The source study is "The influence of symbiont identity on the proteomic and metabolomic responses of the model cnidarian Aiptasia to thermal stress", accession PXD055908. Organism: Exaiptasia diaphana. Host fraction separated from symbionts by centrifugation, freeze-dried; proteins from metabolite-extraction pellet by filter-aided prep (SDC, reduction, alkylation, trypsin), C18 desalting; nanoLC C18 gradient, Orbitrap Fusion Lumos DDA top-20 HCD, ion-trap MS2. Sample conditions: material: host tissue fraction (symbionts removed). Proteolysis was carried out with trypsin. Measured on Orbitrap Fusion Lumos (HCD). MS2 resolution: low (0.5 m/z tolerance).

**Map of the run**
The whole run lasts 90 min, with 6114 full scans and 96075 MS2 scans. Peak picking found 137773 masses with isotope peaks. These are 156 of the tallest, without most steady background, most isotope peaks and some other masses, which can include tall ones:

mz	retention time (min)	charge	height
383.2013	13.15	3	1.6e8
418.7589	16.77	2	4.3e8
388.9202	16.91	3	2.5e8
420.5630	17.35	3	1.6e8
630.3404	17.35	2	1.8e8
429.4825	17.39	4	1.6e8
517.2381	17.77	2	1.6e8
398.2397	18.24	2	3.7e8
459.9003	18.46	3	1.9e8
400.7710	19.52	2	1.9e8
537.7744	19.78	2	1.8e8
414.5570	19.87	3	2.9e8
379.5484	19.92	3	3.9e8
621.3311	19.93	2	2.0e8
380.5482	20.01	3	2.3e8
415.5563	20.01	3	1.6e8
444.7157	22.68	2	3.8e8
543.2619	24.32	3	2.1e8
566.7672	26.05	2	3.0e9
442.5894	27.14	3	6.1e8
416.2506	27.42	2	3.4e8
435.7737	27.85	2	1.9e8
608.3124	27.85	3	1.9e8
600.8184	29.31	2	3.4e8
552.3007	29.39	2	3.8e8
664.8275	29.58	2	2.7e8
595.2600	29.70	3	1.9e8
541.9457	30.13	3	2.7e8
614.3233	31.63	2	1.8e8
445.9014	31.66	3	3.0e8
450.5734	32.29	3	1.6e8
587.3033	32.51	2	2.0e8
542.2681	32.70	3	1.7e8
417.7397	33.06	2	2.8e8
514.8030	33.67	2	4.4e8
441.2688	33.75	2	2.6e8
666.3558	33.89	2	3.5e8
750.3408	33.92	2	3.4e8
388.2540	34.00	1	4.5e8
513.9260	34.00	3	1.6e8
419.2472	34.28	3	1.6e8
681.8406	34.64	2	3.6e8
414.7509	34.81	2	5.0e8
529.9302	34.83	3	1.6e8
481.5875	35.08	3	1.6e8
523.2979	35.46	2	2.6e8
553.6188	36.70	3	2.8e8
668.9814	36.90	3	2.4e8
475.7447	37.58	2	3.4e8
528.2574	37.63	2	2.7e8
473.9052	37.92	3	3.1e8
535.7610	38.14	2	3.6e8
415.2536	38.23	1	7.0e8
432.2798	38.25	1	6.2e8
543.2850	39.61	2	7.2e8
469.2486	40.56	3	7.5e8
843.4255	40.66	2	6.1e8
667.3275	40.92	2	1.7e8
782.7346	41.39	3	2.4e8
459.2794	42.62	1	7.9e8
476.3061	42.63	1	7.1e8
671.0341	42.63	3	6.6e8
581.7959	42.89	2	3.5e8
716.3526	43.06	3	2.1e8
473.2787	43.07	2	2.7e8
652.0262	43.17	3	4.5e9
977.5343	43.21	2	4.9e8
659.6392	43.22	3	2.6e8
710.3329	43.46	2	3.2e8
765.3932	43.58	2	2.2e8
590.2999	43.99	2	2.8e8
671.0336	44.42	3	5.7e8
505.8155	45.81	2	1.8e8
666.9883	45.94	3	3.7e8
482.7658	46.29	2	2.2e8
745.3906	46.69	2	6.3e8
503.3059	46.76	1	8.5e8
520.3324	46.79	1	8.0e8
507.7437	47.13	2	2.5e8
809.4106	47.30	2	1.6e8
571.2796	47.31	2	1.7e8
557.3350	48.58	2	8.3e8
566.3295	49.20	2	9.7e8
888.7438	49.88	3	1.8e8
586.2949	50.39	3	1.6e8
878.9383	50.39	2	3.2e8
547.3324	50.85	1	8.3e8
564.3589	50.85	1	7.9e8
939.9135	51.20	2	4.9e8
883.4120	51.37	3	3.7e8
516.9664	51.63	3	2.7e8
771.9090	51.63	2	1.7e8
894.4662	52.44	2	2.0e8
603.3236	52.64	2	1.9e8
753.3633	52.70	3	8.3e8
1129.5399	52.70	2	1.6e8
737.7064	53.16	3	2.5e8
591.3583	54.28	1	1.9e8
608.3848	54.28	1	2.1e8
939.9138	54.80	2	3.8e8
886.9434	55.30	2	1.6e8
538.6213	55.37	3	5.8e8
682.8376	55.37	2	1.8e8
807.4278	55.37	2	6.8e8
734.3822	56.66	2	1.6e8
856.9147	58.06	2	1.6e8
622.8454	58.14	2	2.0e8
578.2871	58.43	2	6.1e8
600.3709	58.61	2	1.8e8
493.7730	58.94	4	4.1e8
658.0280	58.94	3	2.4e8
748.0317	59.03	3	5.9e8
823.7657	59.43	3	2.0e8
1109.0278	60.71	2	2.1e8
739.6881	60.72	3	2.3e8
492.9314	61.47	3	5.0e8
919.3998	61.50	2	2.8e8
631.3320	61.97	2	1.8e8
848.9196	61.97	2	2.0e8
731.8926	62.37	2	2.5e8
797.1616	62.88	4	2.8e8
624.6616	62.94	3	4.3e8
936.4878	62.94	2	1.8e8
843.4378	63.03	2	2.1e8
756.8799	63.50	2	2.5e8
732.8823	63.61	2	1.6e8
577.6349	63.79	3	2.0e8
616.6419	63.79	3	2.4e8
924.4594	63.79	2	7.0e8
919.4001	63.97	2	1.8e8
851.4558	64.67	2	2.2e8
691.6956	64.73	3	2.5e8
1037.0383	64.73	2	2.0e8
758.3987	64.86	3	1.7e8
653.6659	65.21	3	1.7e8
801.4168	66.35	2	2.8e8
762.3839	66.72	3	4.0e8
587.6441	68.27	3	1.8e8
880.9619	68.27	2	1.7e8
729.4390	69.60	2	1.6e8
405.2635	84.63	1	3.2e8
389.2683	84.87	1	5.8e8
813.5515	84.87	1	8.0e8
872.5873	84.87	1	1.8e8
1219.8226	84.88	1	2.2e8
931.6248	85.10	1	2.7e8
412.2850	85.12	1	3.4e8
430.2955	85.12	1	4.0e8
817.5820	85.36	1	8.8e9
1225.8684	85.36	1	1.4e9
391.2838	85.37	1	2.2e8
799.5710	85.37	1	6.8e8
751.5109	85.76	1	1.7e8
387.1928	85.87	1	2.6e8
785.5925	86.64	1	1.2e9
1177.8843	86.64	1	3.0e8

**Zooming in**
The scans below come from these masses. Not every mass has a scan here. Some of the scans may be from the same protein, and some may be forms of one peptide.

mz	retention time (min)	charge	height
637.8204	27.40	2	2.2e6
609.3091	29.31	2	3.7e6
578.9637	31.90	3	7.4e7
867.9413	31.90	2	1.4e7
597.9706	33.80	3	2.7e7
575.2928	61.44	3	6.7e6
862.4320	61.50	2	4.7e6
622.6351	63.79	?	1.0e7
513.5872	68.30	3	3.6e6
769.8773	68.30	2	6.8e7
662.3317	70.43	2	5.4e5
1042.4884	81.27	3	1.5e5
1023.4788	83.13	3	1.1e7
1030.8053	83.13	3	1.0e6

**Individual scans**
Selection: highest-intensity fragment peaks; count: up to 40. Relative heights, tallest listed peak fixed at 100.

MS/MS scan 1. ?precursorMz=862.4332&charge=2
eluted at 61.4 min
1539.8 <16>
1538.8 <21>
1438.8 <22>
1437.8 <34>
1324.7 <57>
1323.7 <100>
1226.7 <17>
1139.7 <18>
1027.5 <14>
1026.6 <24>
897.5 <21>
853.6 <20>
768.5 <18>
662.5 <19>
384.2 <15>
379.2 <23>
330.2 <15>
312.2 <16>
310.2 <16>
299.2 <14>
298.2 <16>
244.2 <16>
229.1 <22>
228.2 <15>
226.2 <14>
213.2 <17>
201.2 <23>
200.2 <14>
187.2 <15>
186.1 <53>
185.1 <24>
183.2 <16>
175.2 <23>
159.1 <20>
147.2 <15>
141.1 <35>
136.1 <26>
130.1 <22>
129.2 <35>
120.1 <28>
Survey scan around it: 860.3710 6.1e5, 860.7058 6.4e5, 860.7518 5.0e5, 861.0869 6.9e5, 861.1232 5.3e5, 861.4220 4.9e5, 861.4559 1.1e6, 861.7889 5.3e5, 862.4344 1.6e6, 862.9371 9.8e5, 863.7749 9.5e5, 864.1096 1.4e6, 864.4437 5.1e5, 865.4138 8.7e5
Interpretation: (+57.02)-KTNPSLEEFIEGFR, 0.85
Fragment annotation:
  175.2 y1
  379.2 y3
  768.5 y6
  897.5 y7
  1026.6 y8
  1139.7 y9
  1226.7 y10
  1323.7 y11
  662.5 y11(2+)
  1437.8 y12
  1538.8 y13
  186.1 b1
  384.2 b3-17
  853.6 prec-18(2+)
  120.1 immonium F
  1027.5 y8 13C
  1324.7 y11 13C
  1438.8 y12 13C
  1539.8 y13 13C

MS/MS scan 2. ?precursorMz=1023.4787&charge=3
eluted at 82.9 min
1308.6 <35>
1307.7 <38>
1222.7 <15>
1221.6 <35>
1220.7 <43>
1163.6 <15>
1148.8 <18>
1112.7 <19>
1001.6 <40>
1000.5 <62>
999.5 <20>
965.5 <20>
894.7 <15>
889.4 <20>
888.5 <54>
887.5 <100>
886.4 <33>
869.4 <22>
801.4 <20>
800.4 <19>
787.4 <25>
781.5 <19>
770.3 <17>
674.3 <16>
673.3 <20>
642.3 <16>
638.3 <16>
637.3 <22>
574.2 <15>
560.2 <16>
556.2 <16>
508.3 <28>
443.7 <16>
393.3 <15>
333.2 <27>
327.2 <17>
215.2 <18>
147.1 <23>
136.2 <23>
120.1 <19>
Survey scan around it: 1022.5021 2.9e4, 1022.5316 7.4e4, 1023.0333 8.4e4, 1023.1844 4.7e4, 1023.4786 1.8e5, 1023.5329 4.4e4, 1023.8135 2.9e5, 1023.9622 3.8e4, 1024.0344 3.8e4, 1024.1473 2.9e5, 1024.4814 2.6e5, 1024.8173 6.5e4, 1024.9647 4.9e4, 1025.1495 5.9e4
Interpretation: LTDDEVNVLFGTVDDQSGYISYEDFVK, 0.99
Fragment annotation:
  147.1 y1
  393.3 y3
  508.3 y4
  637.3 y5
  800.4 y6
  887.5 y7
  1000.5 y8
  1163.6 y9
  1220.7 y10
  1307.7 y11
  215.2 b2
  574.2 b5
  673.3 b6
  787.4 b7
  886.4 b8
  999.5 b9
  556.2 b5-18
  770.3 b7-17
  869.4 b8-17 or y7-18
  120.1 immonium F
  136.2 immonium Y
  888.5 y7 13C
  1001.6 y8 13C
  1221.6 y10 13C
  1308.6 y11 13C

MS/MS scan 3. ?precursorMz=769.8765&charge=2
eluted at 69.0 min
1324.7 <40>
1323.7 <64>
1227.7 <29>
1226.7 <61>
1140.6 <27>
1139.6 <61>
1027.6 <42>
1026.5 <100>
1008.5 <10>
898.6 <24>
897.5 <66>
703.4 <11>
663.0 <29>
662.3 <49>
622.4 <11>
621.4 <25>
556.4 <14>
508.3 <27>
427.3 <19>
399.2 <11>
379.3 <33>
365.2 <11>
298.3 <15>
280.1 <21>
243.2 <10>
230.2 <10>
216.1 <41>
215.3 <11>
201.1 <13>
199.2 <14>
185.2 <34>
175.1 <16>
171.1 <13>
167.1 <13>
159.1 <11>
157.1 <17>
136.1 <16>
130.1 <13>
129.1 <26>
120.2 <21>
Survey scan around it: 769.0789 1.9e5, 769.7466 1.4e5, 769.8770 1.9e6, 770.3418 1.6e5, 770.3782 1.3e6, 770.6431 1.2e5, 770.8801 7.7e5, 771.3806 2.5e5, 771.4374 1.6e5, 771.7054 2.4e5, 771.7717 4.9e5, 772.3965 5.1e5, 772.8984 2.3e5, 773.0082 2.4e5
Compared with scan 1, the neutral mass is about 185.11 Da lighter. Recurring here: that scan's y1, y3, y7, y8, y9, y10, y11 and y11(2+).
Interpretation: TNPSLEEFIEGFR, 0.99
Fragment annotation:
  175.1 y1
  379.3 y3
  508.3 y4
  621.4 y5
  897.5 y7
  1026.5 y8
  1139.6 y9
  1226.7 y10
  1323.7 y11
  662.3 y11(2+)
  216.1 b2
  157.1 y1-18
  1008.5 y8-18
  199.2 b2-17
  120.2 immonium F
  622.4 y5 13C
  898.6 y7 13C
  1027.6 y8 13C
  1140.6 y9 13C
  1227.7 y10 13C
  1324.7 y11 13C

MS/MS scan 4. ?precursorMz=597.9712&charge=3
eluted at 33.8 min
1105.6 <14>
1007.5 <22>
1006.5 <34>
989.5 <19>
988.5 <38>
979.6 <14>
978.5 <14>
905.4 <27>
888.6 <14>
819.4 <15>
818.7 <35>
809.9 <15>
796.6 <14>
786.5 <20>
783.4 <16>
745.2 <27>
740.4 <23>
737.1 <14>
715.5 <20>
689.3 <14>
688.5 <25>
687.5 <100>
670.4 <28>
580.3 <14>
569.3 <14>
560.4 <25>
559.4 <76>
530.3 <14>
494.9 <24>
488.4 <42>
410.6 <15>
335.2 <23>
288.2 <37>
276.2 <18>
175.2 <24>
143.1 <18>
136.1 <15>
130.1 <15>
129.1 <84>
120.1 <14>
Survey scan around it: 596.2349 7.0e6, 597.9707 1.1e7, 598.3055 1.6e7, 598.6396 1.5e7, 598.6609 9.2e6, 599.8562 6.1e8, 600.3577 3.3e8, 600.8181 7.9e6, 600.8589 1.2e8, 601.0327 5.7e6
Interpretation: (+57.02)-VFDRDGTGTVQAAELR, 0.60
Fragment annotation:
  175.2 y1
  288.2 y2
  488.4 y4
  559.4 y5
  687.5 y6
  786.5 y7
  745.2 y14(2+)
  818.7 y15(2+)
  905.4 b8
  1006.5 b9
  1105.6 b10
  670.4 y6-17
  988.5 b9-18
  494.9 b9-18(2+)
  129.1 a1
  276.2 a2
  120.1 immonium F
  560.4 y5 13C
  989.5 b9-18 13C
  1007.5 b9 13C

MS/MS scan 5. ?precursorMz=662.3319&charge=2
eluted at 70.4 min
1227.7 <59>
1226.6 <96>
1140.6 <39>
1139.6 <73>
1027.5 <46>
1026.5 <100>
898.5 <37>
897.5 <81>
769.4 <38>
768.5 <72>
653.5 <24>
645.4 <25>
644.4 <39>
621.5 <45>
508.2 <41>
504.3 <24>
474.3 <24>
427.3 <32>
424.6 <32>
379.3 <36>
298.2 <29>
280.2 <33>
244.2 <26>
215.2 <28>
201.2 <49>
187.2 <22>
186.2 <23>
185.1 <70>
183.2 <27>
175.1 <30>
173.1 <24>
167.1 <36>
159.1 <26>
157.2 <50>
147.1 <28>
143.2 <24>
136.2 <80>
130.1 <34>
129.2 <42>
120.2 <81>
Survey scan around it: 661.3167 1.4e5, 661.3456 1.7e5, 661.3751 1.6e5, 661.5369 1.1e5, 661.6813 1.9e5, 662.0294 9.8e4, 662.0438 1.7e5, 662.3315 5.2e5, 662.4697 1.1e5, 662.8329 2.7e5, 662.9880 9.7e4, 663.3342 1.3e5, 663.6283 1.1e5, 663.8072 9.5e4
Against scan 3, this peptide measures about 215.09 Da lighter. Shared peaks include scan 3's y1, y3, y4, y5, y7, y8, y9 and y10.
Interpretation: PSLEEFIEGFR, 0.99
Fragment annotation:
  175.1 y1
  379.3 y3
  508.2 y4
  621.5 y5
  768.5 y6
  897.5 y7
  1026.5 y8
  1139.6 y9
  1226.6 y10
  185.1 b2
  298.2 b3
  427.3 b4
  167.1 b2-18
  280.2 b3-18
  157.2 a2
  653.5 prec-18(2+)
  120.2 immonium F
  769.4 y6 13C
  898.5 y7 13C
  1027.5 y8 13C
  1140.6 y9 13C
  1227.7 y10 13C

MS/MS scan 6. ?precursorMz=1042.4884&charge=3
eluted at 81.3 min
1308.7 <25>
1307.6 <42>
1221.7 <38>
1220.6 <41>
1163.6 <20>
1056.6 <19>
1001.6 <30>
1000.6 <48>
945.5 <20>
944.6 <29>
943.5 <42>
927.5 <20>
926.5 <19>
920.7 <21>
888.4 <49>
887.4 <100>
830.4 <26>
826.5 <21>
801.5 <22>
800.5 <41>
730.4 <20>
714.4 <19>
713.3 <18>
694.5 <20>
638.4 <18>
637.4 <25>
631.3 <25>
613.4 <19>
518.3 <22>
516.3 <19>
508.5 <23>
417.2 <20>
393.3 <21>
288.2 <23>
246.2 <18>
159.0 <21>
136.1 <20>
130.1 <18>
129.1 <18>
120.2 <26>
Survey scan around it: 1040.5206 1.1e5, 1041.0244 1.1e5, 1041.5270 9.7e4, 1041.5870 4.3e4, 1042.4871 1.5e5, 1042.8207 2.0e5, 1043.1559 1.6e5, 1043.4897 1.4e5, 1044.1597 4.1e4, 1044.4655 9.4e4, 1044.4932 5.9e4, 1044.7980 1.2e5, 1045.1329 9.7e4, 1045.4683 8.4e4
Interpretation: LTDDE(+57.02)VNVLFGTVDDQSGYISYEDFVK, 0.20; alternatively LTD(+57.02)DEVNVLFGTVDDQSGYISYEDFVK, 0.15; alternatively LTDD(+57.02)EVNVLFGTVDDQSGYISYEDFVK, 0.15; alternatively (+57.02)-LTDDEVNVLFGTVDDQSGYISYEDFVK, 0.05
Fragment annotation for the first candidate:
  246.2 y2
  393.3 y3
  508.5 y4
  637.4 y5
  800.5 y6
  887.4 y7
  1000.6 y8
  1163.6 y9
  1220.6 y10
  1307.6 y11
  631.3 b5
  730.4 b6
  943.5 b8
  1056.6 b9
  129.1 y1-18
  130.1 y1-17
  826.5 b7-18
  926.5 b8-17
  120.2 immonium F
  136.1 immonium Y
  801.5 y6 13C
  888.4 y7 13C
  944.6 b8 13C
  1001.6 y8 13C
  1221.7 y10 13C
  1308.7 y11 13C

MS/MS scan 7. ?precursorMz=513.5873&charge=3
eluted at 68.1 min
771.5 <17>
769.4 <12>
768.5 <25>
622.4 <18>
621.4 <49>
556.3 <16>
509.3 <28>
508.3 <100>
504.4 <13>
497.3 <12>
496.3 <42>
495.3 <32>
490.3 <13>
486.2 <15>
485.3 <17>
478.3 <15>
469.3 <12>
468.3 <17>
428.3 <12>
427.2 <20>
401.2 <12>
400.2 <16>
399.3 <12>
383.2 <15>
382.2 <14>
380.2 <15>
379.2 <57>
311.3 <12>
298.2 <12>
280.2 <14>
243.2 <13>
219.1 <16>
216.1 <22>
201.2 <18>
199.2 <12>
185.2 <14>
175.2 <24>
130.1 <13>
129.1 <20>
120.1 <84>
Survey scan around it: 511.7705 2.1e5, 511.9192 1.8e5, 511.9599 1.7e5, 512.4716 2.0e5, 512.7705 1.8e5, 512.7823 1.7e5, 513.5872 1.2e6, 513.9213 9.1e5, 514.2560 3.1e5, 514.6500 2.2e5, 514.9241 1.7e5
The same neutral mass as scan 3, at another charge. Shared peaks include that scan's b2, y1, y3, y4 and y5.
Interpretation: TNPSLEEFIEGFR, 0.99
Fragment annotation:
  175.2 y1
  379.2 y3
  508.3 y4
  621.4 y5
  311.3 y5(2+)
  768.5 y6
  216.1 b2
  400.2 b4
  771.5 b7
  490.3 y4-18
  199.2 b2-17
  382.2 b4-18
  383.2 b4-17
  495.3 b5-18
  496.3 b5-17
  485.3 a5
  120.1 immonium F
  380.2 y3 13C
  497.3 b5-17 13C
  509.3 y4 13C
  622.4 y5 13C
  769.4 y6 13C

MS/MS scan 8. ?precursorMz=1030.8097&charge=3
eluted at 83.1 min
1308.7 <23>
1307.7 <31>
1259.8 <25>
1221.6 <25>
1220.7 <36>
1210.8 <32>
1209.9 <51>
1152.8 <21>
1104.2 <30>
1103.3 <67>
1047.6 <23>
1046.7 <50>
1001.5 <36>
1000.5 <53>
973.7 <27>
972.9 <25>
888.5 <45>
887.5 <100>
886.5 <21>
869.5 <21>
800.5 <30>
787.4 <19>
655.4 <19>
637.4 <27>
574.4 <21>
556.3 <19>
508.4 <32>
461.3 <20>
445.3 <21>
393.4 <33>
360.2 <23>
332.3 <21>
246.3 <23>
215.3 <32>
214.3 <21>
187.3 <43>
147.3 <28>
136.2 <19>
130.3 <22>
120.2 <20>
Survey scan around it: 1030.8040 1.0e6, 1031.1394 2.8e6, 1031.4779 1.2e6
Relative to scan 2, the neutral mass is about 21.99 Da heavier. The peaks in common include that scan's y3, y4, y5, y6, y7, y8, y10 and y11.
Interpretation: LTDDEVNVLFGTVDDQSGYISYEDFVK with a sodium ion in place of a proton (+21.982 Da); the site is not settled, 0.90
Fragment annotation:
  147.3 y1
  246.3 y2
  393.4 y3
  508.4 y4
  637.4 y5
  800.5 y6
  887.5 y7
  1000.5 y8
  1220.7 y10
  1307.7 y11
  972.9 y17(2+)
  1046.7 y18(2+)
  1103.3 y19(2+)
  1152.8 y20(2+)
  1209.9 y21(2+)
  215.3 b2
  445.3 b4
  574.4 b5
  787.4 b7
  886.5 b8
  556.3 b5-18
  655.4 b6-18
  187.3 a2
  869.5 b8-17 or y7-18
  120.2 immonium F
  136.2 immonium Y
  888.5 y7 13C
  1001.5 y8 13C
  1221.6 y10 13C
  1308.7 y11 13C

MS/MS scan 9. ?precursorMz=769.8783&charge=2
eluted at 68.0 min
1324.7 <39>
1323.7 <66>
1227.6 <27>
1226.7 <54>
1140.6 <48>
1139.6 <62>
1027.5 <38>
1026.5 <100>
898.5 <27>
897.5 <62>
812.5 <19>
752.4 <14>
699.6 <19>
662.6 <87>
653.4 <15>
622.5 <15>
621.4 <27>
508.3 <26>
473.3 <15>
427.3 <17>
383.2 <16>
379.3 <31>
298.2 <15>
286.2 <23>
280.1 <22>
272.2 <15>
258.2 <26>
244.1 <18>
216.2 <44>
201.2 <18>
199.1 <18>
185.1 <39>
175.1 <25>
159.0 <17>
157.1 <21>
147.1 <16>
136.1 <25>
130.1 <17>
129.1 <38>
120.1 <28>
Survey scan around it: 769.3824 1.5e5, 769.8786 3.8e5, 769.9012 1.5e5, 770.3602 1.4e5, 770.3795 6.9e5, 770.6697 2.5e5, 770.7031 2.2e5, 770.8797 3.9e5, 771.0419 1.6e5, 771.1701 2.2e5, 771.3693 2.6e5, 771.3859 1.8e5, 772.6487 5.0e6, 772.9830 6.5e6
Same neutral mass as scan 7, in a different charge state and at about the same time. Recurring here: scan 7's b2, y1, y3, y4 and y5.
Interpretation: TNPSLEEFIEGFR, 0.99
Fragment annotation:
  175.1 y1
  379.3 y3
  508.3 y4
  621.4 y5
  897.5 y7
  1026.5 y8
  1139.6 y9
  1226.7 y10
  1323.7 y11
  662.6 y11(2+)
  216.2 b2
  157.1 y1-18
  653.4 y11-18(2+)
  199.1 b2-17
  383.2 b4-17
  120.1 immonium F
  898.5 y7 13C
  1027.5 y8 13C
  1140.6 y9 13C
  1227.6 y10 13C
  1324.7 y11 13C

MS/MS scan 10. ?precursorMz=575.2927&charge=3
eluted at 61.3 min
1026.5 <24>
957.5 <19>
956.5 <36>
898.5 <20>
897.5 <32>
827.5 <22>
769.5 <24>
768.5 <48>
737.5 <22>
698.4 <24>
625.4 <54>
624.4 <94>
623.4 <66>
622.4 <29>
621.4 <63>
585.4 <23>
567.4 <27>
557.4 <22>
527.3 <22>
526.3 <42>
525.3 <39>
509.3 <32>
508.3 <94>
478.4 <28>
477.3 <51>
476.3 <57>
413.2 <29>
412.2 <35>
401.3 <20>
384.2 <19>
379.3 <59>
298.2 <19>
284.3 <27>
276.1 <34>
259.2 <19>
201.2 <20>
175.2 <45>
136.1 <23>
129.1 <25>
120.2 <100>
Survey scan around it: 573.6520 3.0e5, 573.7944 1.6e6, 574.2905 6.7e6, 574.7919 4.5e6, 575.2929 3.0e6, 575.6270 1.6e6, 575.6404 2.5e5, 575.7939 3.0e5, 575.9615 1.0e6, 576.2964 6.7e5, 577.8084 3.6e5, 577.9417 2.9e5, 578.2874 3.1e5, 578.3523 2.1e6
The same neutral mass as scan 1, at another charge and at about the same time. Shared peaks include that scan's y1, y3, y6, y7 and y8.
Interpretation: (+57.02)-KTNPSLEEFIEGFR, 0.55
Fragment annotation:
  175.2 y1
  379.3 y3
  508.3 y4
  621.4 y5
  768.5 y6
  897.5 y7
  1026.5 y8
  401.3 b3
  201.2 b3(2+)
  585.4 b5
  698.4 b6
  827.5 b7
  956.5 b8
  384.2 b3-17
  567.4 b5-18
  259.2 a2
  557.4 a5
  120.2 immonium F
  509.3 y4 13C
  622.4 y5 13C
  769.5 y6 13C
  898.5 y7 13C
  957.5 b8 13C

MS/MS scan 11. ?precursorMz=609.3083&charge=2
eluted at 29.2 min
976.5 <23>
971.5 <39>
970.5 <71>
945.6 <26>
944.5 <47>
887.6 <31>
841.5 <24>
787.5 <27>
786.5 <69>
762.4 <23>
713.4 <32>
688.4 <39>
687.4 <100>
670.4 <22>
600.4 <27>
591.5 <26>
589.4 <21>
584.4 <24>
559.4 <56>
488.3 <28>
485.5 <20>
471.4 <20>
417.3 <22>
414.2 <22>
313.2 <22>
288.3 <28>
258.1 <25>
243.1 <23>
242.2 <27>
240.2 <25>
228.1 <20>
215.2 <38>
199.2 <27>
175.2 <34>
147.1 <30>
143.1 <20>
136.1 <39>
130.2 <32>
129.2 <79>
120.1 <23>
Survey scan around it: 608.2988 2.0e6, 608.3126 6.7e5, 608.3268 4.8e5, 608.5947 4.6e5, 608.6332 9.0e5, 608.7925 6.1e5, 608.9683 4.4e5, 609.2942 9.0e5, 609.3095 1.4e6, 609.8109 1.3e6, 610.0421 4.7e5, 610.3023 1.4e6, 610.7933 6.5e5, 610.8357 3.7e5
Interpretation: DGTGTVQAAELR, 0.99
Fragment annotation:
  175.2 y1
  288.3 y2
  417.3 y3
  488.3 y4
  559.4 y5
  687.4 y6
  786.5 y7
  887.6 y8
  944.5 y9
  471.4 y4-17
  670.4 y6-17
  313.2 b4-18
  414.2 b5-18
  600.4 prec-18(2+)
  688.4 y6 13C
  787.5 y7 13C
  945.6 y9 13C

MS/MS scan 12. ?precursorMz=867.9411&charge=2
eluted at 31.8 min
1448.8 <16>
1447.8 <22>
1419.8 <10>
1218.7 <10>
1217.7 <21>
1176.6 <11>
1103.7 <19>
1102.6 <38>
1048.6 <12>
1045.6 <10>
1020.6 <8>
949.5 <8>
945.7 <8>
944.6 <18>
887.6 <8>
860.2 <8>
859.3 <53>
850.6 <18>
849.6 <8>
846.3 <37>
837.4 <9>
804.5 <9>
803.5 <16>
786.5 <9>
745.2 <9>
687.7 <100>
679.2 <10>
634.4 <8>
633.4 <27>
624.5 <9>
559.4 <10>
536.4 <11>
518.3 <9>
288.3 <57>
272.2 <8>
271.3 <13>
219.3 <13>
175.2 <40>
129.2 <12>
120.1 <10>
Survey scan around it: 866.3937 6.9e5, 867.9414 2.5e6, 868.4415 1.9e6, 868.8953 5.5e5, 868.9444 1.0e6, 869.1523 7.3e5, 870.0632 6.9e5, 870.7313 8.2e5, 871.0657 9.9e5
Relative to scan 11, this peptide measures about 517.27 Da heavier. Recurring here: scan 11's y1, y2, y5, y7, y8 and y9.
Interpretation: VFDRDGTGTVQAAELR, 0.99
Fragment annotation:
  175.2 y1
  288.3 y2
  559.4 y5
  786.5 y7
  887.6 y8
  944.6 y9
  1045.6 y10
  1102.6 y11
  1217.7 y12
  687.7 y13(2+)
  745.2 y14(2+)
  518.3 b4
  633.4 b5
  949.5 b9
  1048.6 b10
  1176.6 b11
  624.5 b12(2+)
  1447.8 b14
  271.3 y2-17
  219.3 a2
  1020.6 a10
  1419.8 a14
  859.3 prec-18(2+)
  120.1 immonium F
  634.4 b5 13C
  945.7 y9 13C
  1103.7 y11 13C
  1218.7 y12 13C
  1448.8 b14 13C

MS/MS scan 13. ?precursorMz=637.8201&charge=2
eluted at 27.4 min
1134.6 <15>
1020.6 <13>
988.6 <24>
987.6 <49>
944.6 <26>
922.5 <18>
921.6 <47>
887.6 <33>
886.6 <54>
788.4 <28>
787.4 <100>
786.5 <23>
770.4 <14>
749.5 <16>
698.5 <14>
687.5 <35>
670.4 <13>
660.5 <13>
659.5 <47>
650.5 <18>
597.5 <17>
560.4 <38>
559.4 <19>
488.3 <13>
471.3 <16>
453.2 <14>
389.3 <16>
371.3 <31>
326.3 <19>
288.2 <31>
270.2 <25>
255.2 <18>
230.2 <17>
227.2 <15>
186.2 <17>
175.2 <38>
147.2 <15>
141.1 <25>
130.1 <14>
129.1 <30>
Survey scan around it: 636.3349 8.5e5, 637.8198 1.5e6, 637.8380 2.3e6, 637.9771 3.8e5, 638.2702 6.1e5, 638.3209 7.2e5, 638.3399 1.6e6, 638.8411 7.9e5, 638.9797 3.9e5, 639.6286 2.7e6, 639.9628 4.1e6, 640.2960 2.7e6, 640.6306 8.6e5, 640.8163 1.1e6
Relative to scan 11, the neutral mass is about 57.02 Da heavier. Shared peaks include scan 11's y1, y2, y4, y5, y6, y7, y8 and y9.
Interpretation: (+57.02)-DGTGTVQAAELR, 0.55; alternatively D(+57.02)GTGTVQAAELR, 0.15
Fragment annotation for the first candidate:
  175.2 y1
  288.2 y2
  488.3 y4
  559.4 y5
  687.5 y6
  786.5 y7
  887.6 y8
  944.6 y9
  230.2 b2
  787.4 b8
  987.6 b10
  270.2 y2-18
  670.4 y6-17
  770.4 b8-17
  471.3 b5-18 or y4-17
  788.4 b8 13C
  988.6 b10 13C

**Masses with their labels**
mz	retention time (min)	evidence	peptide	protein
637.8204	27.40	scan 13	(+57.02)-DGTGTVQAAELR (uncertain)	EF-hand domain-containing protein (A0A913YBM6), if the peptide is right
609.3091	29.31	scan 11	DGTGTVQAAELR	EF-hand domain-containing protein (A0A913YBM6)
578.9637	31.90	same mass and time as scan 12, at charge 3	VFDRDGTGTVQAAELR	EF-hand domain-containing protein (A0A913YBM6)
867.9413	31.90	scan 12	VFDRDGTGTVQAAELR	EF-hand domain-containing protein (A0A913YBM6)
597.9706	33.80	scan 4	(+57.02)-VFDRDGTGTVQAAELR (uncertain)	EF-hand domain-containing protein (A0A913YBM6), if the peptide is right
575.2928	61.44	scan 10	(+57.02)-KTNPSLEEFIEGFR (uncertain)	EF-hand domain-containing protein (A0A913YBM6), if the peptide is right
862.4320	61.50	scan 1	(+57.02)-KTNPSLEEFIEGFR	EF-hand domain-containing protein (A0A913YBM6)
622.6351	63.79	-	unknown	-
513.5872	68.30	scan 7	TNPSLEEFIEGFR	EF-hand domain-containing protein (A0A913YBM6)
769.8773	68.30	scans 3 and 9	TNPSLEEFIEGFR	EF-hand domain-containing protein (A0A913YBM6)
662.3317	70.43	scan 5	PSLEEFIEGFR	EF-hand domain-containing protein (A0A913YBM6)
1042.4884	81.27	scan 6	LTDDE(+57.02)VNVLFGTVDDQSGYISYEDFVK (only a guess)	EF-hand domain-containing protein (A0A913YBM6), if the peptide is right
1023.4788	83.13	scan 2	LTDDEVNVLFGTVDDQSGYISYEDFVK	EF-hand domain-containing protein (A0A913YBM6)
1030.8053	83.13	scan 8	LTDDEVNVLFGTVDDQSGYISYEDFVK, carrying a sodium ion in place of a proton (+21.982 Da) at an undetermined site	EF-hand domain-containing protein (A0A913YBM6)

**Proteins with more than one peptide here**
- Scans 1, 2, 3, 5, 7, 8, 9, 11 and 12: 6 peptides of EF-hand domain-containing protein (A0A913YBM6). These scans cover residues 102-131 and 141-167 of its 172 residues. Scans 4, 6, 10 and 13 may belong here too.